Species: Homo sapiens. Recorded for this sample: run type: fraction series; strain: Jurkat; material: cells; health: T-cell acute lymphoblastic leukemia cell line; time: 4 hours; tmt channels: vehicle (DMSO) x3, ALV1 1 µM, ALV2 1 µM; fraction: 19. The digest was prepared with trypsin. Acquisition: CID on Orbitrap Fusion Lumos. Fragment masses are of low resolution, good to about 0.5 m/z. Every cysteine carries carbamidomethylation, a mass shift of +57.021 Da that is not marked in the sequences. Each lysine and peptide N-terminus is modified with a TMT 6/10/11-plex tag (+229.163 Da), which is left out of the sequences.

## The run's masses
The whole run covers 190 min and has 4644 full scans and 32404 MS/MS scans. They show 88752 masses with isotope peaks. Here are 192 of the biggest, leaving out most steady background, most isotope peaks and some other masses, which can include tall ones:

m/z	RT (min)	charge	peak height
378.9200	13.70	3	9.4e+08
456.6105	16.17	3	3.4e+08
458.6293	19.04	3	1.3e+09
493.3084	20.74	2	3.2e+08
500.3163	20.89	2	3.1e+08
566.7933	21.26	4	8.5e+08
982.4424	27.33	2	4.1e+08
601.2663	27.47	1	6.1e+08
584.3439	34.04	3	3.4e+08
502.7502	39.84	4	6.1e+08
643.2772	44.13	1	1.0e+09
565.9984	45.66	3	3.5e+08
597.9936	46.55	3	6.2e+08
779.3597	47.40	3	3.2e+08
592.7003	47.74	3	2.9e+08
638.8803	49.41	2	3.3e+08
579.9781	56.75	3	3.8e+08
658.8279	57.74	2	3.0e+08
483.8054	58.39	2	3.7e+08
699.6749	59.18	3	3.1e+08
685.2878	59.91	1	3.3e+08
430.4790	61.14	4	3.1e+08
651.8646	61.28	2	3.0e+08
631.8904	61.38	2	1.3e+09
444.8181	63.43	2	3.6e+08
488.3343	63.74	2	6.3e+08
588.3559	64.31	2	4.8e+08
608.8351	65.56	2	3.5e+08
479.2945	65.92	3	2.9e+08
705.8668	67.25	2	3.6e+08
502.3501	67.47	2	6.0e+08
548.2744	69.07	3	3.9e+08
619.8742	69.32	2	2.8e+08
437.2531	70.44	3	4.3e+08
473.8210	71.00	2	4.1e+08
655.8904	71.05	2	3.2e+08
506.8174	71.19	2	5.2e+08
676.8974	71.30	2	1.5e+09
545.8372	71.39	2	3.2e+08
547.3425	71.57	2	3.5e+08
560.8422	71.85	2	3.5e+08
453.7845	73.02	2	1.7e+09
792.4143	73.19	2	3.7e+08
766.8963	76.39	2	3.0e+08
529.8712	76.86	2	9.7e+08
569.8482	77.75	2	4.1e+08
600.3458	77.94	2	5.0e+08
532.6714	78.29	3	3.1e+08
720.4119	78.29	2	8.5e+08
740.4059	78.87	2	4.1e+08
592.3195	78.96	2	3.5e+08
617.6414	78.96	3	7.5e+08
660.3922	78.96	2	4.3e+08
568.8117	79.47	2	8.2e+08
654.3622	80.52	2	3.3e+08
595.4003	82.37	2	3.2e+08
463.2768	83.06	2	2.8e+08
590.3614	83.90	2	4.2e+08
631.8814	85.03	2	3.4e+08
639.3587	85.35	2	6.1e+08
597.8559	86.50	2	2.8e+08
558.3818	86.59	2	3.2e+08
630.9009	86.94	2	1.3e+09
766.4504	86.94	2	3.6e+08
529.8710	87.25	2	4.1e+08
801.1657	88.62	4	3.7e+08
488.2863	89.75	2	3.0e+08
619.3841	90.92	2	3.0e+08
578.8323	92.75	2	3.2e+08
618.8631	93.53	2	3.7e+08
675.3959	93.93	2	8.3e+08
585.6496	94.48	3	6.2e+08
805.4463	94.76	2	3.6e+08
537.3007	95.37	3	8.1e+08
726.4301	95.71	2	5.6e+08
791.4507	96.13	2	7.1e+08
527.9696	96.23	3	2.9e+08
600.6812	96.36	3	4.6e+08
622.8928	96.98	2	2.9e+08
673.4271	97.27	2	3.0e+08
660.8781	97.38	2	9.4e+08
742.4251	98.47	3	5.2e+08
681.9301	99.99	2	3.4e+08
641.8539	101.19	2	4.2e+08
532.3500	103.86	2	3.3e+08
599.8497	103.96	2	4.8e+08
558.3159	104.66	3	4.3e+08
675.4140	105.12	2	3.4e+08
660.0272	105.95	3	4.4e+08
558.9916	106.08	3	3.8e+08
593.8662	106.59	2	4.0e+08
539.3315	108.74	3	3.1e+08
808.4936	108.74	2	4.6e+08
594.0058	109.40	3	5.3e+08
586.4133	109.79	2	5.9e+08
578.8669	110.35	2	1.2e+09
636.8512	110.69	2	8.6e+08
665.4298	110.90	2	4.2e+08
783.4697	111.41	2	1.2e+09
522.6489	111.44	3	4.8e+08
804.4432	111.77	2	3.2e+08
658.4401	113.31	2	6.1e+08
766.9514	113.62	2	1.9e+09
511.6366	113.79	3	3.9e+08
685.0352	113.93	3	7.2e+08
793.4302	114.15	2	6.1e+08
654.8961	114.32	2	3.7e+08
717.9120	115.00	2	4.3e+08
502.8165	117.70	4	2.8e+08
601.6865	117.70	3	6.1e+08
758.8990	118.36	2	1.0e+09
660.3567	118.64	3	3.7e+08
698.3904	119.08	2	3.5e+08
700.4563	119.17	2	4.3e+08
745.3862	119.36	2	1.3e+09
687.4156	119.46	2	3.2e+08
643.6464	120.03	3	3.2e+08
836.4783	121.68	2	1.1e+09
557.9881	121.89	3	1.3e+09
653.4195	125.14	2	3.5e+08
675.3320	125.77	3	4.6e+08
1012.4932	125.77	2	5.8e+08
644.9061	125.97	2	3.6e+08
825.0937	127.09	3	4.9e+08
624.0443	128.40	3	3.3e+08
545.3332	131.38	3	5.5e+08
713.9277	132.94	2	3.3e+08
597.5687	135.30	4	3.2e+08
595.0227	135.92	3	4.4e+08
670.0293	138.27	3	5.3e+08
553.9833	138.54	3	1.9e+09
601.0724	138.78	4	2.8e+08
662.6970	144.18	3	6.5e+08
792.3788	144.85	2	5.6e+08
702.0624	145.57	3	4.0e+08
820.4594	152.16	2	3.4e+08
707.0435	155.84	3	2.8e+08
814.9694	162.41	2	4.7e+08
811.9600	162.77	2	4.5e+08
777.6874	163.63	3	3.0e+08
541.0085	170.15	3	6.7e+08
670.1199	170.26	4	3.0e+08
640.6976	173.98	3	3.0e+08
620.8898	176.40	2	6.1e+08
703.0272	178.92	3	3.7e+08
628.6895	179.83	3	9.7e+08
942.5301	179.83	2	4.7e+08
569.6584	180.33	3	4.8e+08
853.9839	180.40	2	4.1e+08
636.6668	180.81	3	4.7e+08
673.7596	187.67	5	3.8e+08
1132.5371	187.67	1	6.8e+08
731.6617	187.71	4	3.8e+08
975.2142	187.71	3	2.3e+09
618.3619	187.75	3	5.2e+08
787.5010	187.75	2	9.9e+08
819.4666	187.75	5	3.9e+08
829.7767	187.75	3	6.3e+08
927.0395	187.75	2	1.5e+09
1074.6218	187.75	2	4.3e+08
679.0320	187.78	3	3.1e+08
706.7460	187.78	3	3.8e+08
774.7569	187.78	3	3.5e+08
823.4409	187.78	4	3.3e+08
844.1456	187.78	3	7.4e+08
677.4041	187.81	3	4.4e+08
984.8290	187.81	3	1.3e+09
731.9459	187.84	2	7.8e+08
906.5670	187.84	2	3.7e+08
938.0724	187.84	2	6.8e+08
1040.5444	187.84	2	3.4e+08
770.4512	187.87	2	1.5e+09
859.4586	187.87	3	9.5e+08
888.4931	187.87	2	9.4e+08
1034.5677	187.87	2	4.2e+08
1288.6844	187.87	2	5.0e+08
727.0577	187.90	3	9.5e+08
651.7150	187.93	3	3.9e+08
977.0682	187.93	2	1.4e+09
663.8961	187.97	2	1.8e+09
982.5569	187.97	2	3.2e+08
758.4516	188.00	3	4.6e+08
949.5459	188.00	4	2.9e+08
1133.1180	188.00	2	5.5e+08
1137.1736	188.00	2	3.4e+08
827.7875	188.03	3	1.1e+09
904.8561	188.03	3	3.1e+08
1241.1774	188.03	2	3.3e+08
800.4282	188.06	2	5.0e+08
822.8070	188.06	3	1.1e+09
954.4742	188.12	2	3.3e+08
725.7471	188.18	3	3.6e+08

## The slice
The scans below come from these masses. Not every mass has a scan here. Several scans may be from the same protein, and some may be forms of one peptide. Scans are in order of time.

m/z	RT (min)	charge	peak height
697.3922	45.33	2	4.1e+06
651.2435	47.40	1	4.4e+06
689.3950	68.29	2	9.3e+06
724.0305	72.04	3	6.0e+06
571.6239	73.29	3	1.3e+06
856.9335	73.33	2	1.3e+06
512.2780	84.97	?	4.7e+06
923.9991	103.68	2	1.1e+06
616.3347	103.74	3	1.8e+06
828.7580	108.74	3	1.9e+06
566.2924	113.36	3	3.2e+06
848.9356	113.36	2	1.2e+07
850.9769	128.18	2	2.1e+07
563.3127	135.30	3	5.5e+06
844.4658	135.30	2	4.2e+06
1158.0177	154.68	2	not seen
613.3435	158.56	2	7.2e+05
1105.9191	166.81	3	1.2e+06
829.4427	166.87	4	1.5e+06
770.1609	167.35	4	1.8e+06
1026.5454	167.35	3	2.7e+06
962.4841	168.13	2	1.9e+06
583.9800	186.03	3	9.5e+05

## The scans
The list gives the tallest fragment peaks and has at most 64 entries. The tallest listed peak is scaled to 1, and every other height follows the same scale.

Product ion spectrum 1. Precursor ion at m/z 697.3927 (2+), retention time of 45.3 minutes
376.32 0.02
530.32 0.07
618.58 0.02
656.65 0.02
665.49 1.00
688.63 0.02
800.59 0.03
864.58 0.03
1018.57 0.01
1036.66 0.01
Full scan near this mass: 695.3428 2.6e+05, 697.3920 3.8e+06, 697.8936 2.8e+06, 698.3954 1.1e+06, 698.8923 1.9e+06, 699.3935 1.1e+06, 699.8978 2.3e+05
Fragment assignments: 376.32 (y1); 618.58 (y3); 864.58 (y5); 1036.66 (y7); 530.32 (b3); 688.63 (prec-H2O++)
Candidate: QGDM[Oxidation]VLEK (0.90)

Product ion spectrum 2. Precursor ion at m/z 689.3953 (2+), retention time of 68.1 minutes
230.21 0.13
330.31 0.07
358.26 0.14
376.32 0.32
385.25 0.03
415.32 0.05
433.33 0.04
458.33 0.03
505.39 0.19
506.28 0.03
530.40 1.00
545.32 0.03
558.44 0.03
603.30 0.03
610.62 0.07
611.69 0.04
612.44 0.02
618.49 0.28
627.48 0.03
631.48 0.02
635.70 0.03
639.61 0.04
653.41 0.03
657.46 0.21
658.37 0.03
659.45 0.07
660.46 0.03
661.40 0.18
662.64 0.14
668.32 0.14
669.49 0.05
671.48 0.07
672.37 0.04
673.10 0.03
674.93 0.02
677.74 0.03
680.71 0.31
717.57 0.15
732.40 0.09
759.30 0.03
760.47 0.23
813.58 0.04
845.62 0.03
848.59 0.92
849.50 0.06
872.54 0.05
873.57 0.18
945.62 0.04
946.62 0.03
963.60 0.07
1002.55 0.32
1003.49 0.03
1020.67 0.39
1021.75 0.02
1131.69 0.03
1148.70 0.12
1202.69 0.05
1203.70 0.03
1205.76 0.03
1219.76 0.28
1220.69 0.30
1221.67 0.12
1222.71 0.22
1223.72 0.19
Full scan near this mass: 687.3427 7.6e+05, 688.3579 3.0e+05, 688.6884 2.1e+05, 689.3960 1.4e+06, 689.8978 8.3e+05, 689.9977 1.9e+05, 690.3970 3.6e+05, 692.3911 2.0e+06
Against scan 1, this peptide measures about 15.99 Da lighter. Recurring here: that scan's b3, y1 and y3. Shifted by that mass: scan 1's y5 to 848.59, y7 to 1020.67.
Fragment assignments: 376.32 (y1); 505.39 (y2); 618.49 (y3); 717.57 (y4); 848.59 (y5); 963.60 (y6); 1020.67 (y7); 358.26 (b1); 415.32 (b2); 530.40 (b3); 661.40 (b4); 760.47 (b5); 873.57 (b6); 1002.55 (b7); 945.62 (y6-H2O); 330.31 (a1); 732.40 (a5); 845.62 (a6); 680.71 (prec-H2O++); 506.28 (y2 M+1); 849.50 (y5 M+1); 1003.49 (b7 M+1); 1021.75 (y7 M+1)
Candidate: QGDMVLEK (0.99)

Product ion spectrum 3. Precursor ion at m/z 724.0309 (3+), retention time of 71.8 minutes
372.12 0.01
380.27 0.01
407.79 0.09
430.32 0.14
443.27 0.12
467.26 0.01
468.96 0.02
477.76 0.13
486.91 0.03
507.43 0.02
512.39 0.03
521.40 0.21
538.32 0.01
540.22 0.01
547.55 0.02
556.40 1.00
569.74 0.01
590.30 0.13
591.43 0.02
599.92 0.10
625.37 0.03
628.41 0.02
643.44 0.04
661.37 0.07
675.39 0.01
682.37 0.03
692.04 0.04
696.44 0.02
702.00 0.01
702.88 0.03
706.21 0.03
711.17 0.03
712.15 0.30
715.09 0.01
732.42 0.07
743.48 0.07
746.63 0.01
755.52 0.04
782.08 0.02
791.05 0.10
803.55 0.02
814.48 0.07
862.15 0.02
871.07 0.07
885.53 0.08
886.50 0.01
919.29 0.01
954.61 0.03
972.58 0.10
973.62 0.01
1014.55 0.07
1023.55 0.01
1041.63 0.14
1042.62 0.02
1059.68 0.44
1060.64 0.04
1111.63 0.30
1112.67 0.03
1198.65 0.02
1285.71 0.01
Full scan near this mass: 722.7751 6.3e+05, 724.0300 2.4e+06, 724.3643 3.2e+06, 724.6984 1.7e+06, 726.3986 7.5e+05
Fragment assignments: 430.32 (y4); 590.30 (y5); 661.37 (y6); 732.42 (y7); 803.55 (y8); 1014.55 (y10); 1111.63 (y11); 556.40 (y11++); 1198.65 (y12); 599.92 (y12++); 743.48 (b5); 814.48 (b6); 407.79 (b6++); 885.53 (b7); 443.27 (b7++); 972.58 (b8); 1059.68 (b9); 755.52 (b14++); 791.05 (b15++); 871.07 (b16++); 1041.63 (b9-H2O); 591.43 (y5 M+1); 886.50 (b7 M+1); 973.62 (b8 M+1); 1042.62 (b9-H2O M+1); 1060.64 (b9 M+1); 1112.67 (y11 M+1)
Candidate: VDALDAASSPPNAAACPSAR (0.99)

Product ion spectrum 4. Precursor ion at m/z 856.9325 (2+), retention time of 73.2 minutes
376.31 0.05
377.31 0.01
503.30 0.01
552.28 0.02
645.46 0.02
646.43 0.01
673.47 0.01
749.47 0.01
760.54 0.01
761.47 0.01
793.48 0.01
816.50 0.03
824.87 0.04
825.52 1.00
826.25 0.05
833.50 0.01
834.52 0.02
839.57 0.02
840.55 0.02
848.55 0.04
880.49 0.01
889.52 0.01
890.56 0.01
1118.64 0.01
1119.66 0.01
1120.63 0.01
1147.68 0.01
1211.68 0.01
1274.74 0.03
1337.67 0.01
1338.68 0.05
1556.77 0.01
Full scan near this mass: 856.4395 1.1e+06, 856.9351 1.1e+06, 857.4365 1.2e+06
Fragment assignments: 376.31 (y1); 673.47 (b5); 889.52 (b7); 1337.67 (b10); 377.31 (y1 M+1)
Candidate: SGEGISEM[Oxidation]WDK (0.90)

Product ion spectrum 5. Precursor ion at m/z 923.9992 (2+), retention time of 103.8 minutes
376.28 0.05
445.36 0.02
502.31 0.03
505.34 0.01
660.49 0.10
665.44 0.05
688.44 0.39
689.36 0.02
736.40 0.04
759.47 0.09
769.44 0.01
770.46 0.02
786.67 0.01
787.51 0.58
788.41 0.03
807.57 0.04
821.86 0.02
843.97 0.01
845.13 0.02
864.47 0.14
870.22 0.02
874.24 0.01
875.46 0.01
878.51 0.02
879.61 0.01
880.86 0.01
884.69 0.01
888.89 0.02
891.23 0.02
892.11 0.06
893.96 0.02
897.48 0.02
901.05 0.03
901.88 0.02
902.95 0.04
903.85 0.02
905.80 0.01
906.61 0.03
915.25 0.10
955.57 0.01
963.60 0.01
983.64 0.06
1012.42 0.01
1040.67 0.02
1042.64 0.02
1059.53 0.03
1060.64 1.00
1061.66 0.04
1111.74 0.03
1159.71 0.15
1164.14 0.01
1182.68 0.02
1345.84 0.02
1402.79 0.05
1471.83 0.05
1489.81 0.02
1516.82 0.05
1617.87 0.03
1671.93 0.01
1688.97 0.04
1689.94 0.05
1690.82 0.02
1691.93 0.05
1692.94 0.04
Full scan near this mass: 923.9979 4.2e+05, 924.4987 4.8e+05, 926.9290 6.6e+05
Fragment assignments: 376.28 (y1); 505.34 (y2); 665.44 (y3); 736.40 (y4); 807.57 (y5); 864.47 (y6); 1060.64 (y8); 1159.71 (y9); 1345.84 (y10); 1402.79 (y11); 1516.82 (y12); 445.36 (b2); 502.31 (b3); 688.44 (b4); 787.51 (b5); 983.64 (b7); 1040.67 (b8); 1111.74 (b9); 1182.68 (b10); 1471.83 (b12); 1042.64 (y8-H2O); 770.46 (b5-NH3); 660.49 (a4); 759.47 (a5); 915.25 (prec-H2O++); 689.36 (b4 M+1); 788.41 (b5 M+1); 1061.66 (y8 M+1)
Candidate: TNGWVPVGAACEK (0.99)

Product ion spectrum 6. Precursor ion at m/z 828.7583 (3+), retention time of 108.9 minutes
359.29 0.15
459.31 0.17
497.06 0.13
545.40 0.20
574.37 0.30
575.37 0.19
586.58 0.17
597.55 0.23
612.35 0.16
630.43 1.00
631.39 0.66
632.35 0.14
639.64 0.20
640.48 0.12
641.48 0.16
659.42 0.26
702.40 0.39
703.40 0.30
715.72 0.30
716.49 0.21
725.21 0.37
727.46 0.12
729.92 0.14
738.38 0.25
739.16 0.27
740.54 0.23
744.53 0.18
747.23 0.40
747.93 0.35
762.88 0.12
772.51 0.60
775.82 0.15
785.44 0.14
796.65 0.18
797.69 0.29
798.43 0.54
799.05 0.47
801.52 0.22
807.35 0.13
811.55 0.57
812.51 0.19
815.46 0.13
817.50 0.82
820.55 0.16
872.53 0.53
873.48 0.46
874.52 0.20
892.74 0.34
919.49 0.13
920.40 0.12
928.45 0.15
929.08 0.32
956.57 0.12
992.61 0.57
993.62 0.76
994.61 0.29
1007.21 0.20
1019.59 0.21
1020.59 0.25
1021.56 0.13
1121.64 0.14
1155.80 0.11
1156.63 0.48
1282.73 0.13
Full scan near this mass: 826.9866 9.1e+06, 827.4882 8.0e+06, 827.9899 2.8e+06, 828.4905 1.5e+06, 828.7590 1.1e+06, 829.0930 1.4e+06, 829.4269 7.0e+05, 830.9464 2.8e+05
Fragment assignments: 459.31 (y4); 574.37 (y5); 702.40 (y6); 815.46 (y7); 872.53 (y8); 1019.59 (y9); 747.23 (y14++); 359.29 (b1); 630.43 (b4); 727.46 (b5); 992.61 (b8); 639.64 (b11++); 1155.80 (b21++); 612.35 (b4-H2O)
Candidate: EPSSPPPAPTSSTFGLQDGNLR (0.90)

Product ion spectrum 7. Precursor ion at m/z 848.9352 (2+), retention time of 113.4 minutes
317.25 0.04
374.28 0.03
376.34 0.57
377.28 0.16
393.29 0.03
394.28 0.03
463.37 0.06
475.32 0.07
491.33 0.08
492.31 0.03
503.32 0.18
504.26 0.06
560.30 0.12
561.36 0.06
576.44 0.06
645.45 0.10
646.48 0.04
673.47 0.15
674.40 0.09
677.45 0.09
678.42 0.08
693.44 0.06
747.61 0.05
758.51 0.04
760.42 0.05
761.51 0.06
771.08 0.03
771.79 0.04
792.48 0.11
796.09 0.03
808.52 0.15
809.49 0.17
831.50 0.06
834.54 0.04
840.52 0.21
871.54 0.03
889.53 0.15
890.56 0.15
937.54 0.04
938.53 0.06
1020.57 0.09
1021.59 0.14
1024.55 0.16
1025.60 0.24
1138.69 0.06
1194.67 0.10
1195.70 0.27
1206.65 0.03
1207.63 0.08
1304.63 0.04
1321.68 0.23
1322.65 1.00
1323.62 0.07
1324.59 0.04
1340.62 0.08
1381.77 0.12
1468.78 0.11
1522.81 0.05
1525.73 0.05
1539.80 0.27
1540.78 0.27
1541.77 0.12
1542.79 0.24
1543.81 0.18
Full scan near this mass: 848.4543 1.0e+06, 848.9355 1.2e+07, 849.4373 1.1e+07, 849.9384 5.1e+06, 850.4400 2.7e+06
Against scan 4, this peptide measures about 15.99 Da lighter. Recurring here: scan 4's b5, b7 and y1. Moved by the same mass: that scan's b10 to 1321.68.
Fragment assignments: 376.34 (y1); 491.33 (y2); 677.45 (y3); 808.52 (y4); 937.54 (y5); 1024.55 (y6); 1194.67 (y8); 317.25 (b1); 374.28 (b2); 503.32 (b3); 560.30 (b4); 673.47 (b5); 760.42 (b6); 889.53 (b7); 1020.57 (b8); 1206.65 (b9); 1321.68 (b10); 871.54 (b7-H2O); 1304.63 (b10-NH3); 475.32 (a3); 645.45 (a5); 377.28 (y1 M+1); 492.31 (y2 M+1); 504.26 (b3 M+1); 561.36 (b4 M+1)
Candidate: SGEGISEMWDK (0.99)

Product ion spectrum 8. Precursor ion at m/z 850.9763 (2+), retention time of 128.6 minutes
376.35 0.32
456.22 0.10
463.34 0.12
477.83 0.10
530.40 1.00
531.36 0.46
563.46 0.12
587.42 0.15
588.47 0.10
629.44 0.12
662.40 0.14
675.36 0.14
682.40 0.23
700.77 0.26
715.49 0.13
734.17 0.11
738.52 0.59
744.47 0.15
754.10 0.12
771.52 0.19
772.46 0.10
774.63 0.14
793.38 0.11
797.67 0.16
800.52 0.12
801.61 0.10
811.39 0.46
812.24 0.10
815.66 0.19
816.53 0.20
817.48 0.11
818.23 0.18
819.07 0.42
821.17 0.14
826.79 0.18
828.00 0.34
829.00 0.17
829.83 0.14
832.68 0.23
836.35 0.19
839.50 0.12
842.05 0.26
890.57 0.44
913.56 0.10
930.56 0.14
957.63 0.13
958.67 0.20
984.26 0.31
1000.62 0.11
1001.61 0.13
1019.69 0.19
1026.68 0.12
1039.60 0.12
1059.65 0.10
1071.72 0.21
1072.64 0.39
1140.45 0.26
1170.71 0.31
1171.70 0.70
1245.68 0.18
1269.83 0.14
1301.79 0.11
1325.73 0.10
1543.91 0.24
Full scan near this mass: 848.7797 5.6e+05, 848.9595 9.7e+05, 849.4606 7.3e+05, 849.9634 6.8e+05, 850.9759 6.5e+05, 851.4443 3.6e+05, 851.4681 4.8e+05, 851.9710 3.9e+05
Fragment assignments: 456.22 (y4); 682.40 (y6); 811.39 (y7); 1039.60 (y9); 1301.79 (y11); 563.46 (b3); 662.40 (b4); 890.57 (b6); 1019.69 (b7); 1245.68 (b9); 793.38 (y7-H2O); 1001.61 (b7-H2O); 842.05 (prec-H2O++); 812.24 (y7 M+1)
Candidate: AVYVLDEPEPAIR (0.99)

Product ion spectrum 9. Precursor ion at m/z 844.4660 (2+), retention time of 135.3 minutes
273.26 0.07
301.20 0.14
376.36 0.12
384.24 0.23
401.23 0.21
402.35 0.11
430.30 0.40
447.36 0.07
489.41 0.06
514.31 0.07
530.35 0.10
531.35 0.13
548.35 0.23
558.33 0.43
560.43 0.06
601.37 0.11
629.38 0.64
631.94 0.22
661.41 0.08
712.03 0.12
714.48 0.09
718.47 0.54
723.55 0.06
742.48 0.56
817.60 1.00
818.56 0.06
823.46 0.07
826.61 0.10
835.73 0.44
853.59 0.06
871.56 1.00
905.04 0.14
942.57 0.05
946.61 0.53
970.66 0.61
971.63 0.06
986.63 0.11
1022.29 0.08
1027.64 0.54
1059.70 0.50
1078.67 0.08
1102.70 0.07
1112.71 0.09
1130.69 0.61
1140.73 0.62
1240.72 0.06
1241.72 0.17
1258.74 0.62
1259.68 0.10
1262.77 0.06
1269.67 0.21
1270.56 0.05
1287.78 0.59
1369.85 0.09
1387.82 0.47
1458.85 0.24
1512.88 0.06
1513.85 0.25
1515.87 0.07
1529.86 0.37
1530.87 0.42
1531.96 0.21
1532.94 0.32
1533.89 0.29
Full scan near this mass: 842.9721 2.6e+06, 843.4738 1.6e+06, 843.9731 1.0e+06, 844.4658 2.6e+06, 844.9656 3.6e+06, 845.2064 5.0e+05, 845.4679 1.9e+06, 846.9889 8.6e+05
Fragment assignments: 401.23 (y3); 548.35 (y4); 661.41 (y5); 718.47 (y6); 817.60 (y7); 946.61 (y8); 1059.70 (y9); 1130.69 (y10); 1258.74 (y11); 1387.82 (y12); 301.20 (b1); 430.30 (b2); 558.33 (b3); 629.38 (b4); 742.48 (b5); 871.56 (b6); 970.66 (b7); 1027.64 (b8); 1140.73 (b9); 1287.78 (b10); 1513.85 (b12); 384.24 (y3-NH3); 531.35 (y4-NH3); 1240.72 (y11-H2O); 1241.72 (y11-NH3); 1369.85 (y12-H2O); 853.59 (b6-H2O); 273.26 (a1); 601.37 (a4); 714.48 (a5); 942.57 (a7); 530.35 (a3 or y4-H2O); 1112.71 (y10-H2O or a9); 835.73 (prec-H2O++); 818.56 (y7 M+1); 971.63 (b7 M+1); 1259.68 (y11 M+1)
Candidate: AEQAIEVGIFPER (0.99)

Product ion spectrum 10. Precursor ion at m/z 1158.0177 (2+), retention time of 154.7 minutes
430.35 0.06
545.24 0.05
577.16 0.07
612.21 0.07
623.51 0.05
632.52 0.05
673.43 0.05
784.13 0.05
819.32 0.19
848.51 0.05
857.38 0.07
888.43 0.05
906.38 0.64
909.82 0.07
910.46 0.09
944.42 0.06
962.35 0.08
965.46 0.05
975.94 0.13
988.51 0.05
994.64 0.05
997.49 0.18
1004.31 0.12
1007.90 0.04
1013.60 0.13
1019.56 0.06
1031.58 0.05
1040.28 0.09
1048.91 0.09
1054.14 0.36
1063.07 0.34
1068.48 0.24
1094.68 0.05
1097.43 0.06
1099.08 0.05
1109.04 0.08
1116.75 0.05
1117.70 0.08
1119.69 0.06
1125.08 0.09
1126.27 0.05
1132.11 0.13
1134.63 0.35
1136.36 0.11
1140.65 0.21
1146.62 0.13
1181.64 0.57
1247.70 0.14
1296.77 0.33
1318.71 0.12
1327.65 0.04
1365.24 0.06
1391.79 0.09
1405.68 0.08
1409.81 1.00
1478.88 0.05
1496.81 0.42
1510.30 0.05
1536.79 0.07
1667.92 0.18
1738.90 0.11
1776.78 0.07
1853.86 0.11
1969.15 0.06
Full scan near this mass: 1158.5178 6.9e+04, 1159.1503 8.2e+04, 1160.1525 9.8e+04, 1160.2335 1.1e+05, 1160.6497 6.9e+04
Fragment assignments: 577.16 (y6); 819.32 (y9); 906.38 (y10); 1019.56 (y11); 1134.63 (y12); 1247.70 (y13); 1318.71 (y14); 1405.68 (y15); 1536.79 (y16); 430.35 (b2); 545.24 (b3); 632.52 (b4); 910.46 (b6); 997.49 (b7); 1068.48 (b8); 1181.64 (b9); 1296.77 (b10); 1409.81 (b11); 1496.81 (b12); 1667.92 (b14); 1738.90 (b15); 1853.86 (b16); 1969.15 (b17); 888.43 (y10-H2O); 1391.79 (b11-H2O); 1478.88 (b12-H2O)
Candidate: LSDSM[Oxidation]MSALDLSGNADDGVGD (0.65); or LSDSMM[Oxidation]SALDLSGNADDGVGD (0.30)

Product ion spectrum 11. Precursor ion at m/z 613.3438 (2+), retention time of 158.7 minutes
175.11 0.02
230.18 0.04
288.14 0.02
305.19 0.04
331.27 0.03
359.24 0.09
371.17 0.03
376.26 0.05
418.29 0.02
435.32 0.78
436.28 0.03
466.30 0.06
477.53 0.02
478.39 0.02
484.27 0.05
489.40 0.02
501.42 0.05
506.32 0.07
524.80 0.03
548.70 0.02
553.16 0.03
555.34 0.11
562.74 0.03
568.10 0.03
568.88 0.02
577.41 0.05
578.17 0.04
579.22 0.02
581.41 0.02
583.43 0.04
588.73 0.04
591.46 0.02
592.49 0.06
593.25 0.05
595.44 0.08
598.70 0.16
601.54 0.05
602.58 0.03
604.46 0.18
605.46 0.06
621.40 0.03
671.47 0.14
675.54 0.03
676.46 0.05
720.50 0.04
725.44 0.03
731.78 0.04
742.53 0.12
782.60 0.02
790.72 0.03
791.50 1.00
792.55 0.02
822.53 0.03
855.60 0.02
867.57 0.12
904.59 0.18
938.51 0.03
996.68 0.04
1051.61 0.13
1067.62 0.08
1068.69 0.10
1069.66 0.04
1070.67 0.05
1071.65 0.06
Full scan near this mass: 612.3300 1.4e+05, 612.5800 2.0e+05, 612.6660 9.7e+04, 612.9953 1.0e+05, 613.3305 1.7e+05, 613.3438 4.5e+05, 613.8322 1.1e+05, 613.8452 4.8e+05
Fragment assignments: 175.11 (y1); 435.32 (y3); 621.40 (y5); 720.50 (y6); 867.57 (y7); 359.24 (b1); 506.32 (b2); 605.46 (b3); 676.46 (b4); 791.50 (b5); 904.59 (b6); 1051.61 (b7); 305.19 (y2-NH3); 418.29 (y3-NH3); 331.27 (a1); 478.39 (a2); 577.41 (a3); 604.46 (prec-H2O++); 436.28 (y3 M+1); 792.55 (b5 M+1)
Candidate: EFVADIFR (0.99)

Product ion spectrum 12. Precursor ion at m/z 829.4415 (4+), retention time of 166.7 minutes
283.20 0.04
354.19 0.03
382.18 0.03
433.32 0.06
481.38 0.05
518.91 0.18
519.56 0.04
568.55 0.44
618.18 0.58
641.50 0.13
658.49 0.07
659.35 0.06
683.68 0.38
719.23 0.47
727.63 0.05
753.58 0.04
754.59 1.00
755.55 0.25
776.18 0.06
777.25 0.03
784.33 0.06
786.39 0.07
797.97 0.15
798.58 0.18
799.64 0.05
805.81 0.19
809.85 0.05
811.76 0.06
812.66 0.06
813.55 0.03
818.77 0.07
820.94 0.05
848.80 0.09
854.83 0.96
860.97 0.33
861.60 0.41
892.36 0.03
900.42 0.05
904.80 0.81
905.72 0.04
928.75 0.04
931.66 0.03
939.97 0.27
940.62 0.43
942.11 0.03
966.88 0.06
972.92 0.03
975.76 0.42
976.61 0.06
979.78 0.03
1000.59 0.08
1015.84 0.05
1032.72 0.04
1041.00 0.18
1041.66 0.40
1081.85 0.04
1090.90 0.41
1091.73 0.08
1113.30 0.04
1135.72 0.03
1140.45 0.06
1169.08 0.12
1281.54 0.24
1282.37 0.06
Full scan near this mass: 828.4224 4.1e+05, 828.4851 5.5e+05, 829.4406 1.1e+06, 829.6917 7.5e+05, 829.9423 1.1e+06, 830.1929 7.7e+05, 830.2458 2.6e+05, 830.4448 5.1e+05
Fragment assignments: 860.97 (y16++); 904.80 (y17++); 939.97 (y18++); 975.76 (y19++); 1041.00 (y20++); 1090.90 (y21++); 1169.08 (y23++); 1281.54 (y25++); 854.83 (y25+++); 641.50 (b5); 979.78 (b8); 518.91 (b9++); 797.97 (b15++); 900.42 (y8-NH3); 481.38 (b3-H2O); 568.55 (b10++ or y16-H2O+++); 683.68 (b12++ or y12++); 848.80 (y25-H2O+++ or y25-NH3+++)
Candidate: APTAALPQGVVMAASPGSLHSPQQLAEEATR (0.90)

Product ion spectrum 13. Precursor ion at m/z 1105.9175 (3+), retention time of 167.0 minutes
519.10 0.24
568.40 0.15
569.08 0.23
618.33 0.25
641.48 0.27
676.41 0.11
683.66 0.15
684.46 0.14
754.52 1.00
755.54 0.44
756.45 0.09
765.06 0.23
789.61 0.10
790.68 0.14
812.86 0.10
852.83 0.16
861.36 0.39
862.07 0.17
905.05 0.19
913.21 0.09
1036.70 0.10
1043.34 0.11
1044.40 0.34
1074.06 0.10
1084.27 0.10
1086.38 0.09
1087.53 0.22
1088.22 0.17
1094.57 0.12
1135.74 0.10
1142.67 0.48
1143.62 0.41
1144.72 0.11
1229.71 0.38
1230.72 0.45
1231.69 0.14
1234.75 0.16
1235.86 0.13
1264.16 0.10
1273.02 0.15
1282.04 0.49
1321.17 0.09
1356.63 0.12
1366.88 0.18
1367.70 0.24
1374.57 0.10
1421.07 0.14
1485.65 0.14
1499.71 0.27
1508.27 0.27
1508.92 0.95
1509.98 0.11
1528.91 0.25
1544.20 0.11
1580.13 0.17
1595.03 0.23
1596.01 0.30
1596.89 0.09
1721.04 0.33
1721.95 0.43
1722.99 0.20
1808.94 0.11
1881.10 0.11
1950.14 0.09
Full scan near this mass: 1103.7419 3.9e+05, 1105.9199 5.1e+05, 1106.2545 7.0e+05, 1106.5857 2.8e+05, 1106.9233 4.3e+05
Fragment assignments: 676.41 (y6); 1143.62 (y10); 1230.72 (y11); 1367.70 (y12); 812.86 (y15++); 1721.95 (y16); 861.36 (y16++); 1808.94 (y17); 905.05 (y17++); 1282.04 (y25++); 1508.27 (y30++); 641.48 (b5); 754.52 (b6); 1036.70 (b9); 1234.75 (b11); 683.66 (b12++); 1595.03 (b15); 1087.53 (b21++); 1264.16 (b24++); 1321.17 (b25++); 1356.63 (b26++); 1421.07 (b27++); 1485.65 (b28++); 1135.74 (b10 or b22++); 755.54 (b6 M+1); 1144.72 (y10 M+1); 1231.69 (y11 M+1); 1235.86 (b11 M+1); 1722.99 (y16 M+1)
Candidate: APTAALPQGVVMAASPGSLHSPQQ[Deamidated]LAEEATR (0.50); or APTAALPQGVVMAASPGSLHSPQ[Deamidated]QLAEEATR (0.35); or anything else (0.15)

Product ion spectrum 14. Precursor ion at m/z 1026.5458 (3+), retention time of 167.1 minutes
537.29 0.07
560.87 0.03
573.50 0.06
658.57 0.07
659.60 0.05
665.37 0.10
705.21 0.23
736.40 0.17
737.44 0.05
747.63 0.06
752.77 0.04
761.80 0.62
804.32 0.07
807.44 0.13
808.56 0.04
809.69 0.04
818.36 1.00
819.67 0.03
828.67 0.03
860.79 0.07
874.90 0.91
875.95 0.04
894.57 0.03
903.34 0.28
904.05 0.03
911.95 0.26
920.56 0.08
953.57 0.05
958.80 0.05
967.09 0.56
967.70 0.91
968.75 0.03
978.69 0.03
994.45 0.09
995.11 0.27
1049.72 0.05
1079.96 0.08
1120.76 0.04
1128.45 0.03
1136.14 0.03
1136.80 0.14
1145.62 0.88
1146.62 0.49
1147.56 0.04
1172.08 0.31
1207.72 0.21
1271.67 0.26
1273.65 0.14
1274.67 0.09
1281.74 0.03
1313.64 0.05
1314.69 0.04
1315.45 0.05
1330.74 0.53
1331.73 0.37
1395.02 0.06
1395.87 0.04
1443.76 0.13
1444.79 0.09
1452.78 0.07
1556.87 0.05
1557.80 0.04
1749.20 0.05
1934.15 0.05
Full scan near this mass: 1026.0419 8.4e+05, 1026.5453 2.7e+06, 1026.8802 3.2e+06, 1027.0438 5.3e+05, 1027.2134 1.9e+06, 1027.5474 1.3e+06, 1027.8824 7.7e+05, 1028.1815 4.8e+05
Fragment assignments: 537.29 (y4); 665.37 (y5); 736.40 (y6); 807.44 (y7); 920.56 (y8); 1145.62 (y10); 573.50 (y10++); 1273.65 (y11); 1330.74 (y12); 1443.76 (y13); 1556.87 (y14); 978.69 (b7); 1049.72 (b8); 1120.76 (b9); 560.87 (b9++); 705.21 (b11++); 761.80 (b12++); 818.36 (b13++); 874.90 (b14++); 903.34 (b15++); 967.09 (b16++); 1079.96 (b18++); 1136.14 (b19++); 1172.08 (b20++); 1271.67 (b22++); 1395.02 (b24++); 1313.64 (y12-NH3); 737.44 (y6 M+1); 808.56 (y7 M+1); 1146.62 (y10 M+1); 1274.67 (y11 M+1); 1314.69 (y12-NH3 M+1); 1331.73 (y12 M+1); 1444.79 (y13 M+1); 1557.80 (y14 M+1)
Candidate: TVLHANLAACQLLLGQPQLAAQSCDR (0.99)

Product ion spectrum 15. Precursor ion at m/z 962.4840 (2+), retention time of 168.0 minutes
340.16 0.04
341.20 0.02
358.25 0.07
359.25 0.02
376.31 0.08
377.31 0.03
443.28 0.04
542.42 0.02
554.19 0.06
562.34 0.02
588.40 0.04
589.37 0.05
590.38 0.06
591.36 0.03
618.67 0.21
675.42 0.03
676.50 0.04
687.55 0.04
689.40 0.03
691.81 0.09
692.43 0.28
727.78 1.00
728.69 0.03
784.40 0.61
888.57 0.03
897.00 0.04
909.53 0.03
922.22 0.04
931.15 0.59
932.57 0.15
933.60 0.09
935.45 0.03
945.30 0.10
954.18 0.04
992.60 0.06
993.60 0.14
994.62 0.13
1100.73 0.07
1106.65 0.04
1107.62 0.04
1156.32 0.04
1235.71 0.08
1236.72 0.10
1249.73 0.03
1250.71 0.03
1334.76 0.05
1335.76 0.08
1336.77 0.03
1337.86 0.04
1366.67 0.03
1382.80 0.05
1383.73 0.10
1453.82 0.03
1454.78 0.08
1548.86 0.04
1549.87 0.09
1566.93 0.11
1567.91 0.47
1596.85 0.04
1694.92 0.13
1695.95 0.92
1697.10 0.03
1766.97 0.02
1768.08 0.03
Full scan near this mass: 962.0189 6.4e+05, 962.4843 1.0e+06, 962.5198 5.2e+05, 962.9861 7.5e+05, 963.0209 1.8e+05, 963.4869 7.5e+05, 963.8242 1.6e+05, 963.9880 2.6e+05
Fragment assignments: -
Candidate: no confident match

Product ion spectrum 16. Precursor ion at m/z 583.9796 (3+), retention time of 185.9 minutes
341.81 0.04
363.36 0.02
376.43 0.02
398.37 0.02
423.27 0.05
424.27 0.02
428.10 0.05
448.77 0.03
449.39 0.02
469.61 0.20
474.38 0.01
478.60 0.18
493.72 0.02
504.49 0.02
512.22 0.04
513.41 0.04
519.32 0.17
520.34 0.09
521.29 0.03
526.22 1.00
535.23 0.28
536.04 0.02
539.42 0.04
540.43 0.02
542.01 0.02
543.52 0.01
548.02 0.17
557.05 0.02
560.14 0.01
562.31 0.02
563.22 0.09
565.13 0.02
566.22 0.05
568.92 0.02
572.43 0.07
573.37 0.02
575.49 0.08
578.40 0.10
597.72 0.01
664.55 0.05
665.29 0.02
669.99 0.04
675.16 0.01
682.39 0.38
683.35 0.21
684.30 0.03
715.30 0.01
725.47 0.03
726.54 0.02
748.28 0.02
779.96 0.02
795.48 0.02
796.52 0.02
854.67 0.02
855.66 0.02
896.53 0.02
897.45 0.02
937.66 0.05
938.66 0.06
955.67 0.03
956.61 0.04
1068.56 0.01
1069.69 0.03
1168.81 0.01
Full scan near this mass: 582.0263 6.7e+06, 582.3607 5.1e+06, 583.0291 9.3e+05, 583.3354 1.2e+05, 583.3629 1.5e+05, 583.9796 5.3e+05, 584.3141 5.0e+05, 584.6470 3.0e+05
Fragment assignments: 423.27 (y3); 682.39 (y5); 341.81 (y5++); 795.48 (y6); 448.77 (y7++); 539.42 (b3); 725.47 (b4); 854.67 (b5); 955.67 (b6); 478.60 (b6++); 535.23 (b7++); 566.22 (y4-NH3); 937.66 (b6-H2O); 469.61 (b6-H2O++); 575.49 (b8-H2O++); 578.40 (prec-H2O+++); 424.27 (y3 M+1); 683.35 (y5 M+1)
Candidate: LPVWETIVCTM[Oxidation]R (0.99)

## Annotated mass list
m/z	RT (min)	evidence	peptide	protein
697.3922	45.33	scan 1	QGDM[Oxidation]VLEK	AFG3L2
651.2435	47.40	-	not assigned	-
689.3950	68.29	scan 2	QGDMVLEK	AFG3L2
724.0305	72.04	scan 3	VDALDAASSPPNAAACPSAR	ALKBH6
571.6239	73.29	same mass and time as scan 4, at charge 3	SGEGISEM[Oxidation]WDK	MMAA
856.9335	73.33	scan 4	SGEGISEM[Oxidation]WDK	MMAA
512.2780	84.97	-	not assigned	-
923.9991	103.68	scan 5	TNGWVPVGAACEK	BAHD1
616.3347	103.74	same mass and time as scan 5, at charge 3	TNGWVPVGAACEK	BAHD1
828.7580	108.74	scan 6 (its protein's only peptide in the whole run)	EPSSPPPAPTSSTFGLQDGNLR	CHCHD6 (rests on one peptide)
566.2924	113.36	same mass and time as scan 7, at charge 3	SGEGISEMWDK	MMAA
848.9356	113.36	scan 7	SGEGISEMWDK	MMAA
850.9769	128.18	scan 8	AVYVLDEPEPAIR	BAHD1
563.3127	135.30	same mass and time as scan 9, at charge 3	AEQAIEVGIFPER	PI4K2B
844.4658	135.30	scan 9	AEQAIEVGIFPER	PI4K2B
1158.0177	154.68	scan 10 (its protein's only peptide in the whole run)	LSDSM[Oxidation]MSALDLSGNADDGVGD (site uncertain)	GNL3L (rests on one peptide)
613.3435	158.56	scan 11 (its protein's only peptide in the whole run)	EFVADIFR	DCAF15 (rests on one peptide)
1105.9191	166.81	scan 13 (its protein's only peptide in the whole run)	APTAALPQGVVMAASPGSLHSPQQ[Deamidated]LAEEATR (site uncertain)	CREM (rests on one peptide)
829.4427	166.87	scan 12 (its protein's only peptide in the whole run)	APTAALPQGVVMAASPGSLHSPQQLAEEATR	CREM (rests on one peptide)
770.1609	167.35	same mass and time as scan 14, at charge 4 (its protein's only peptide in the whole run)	TVLHANLAACQLLLGQPQLAAQSCDR	FKBPL (rests on one peptide)
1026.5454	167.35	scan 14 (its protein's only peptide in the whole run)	TVLHANLAACQLLLGQPQLAAQSCDR	FKBPL (rests on one peptide)
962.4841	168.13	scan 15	not assigned	-
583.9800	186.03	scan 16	LPVWETIVCTM[Oxidation]R	AIP

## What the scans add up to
- Scans 5 and 8: 2 peptides of Bromo adjacent homology domain-containing 1 protein (BAHD1, Q8TBE0). These scans cover residues 588-613 of its 780 residues.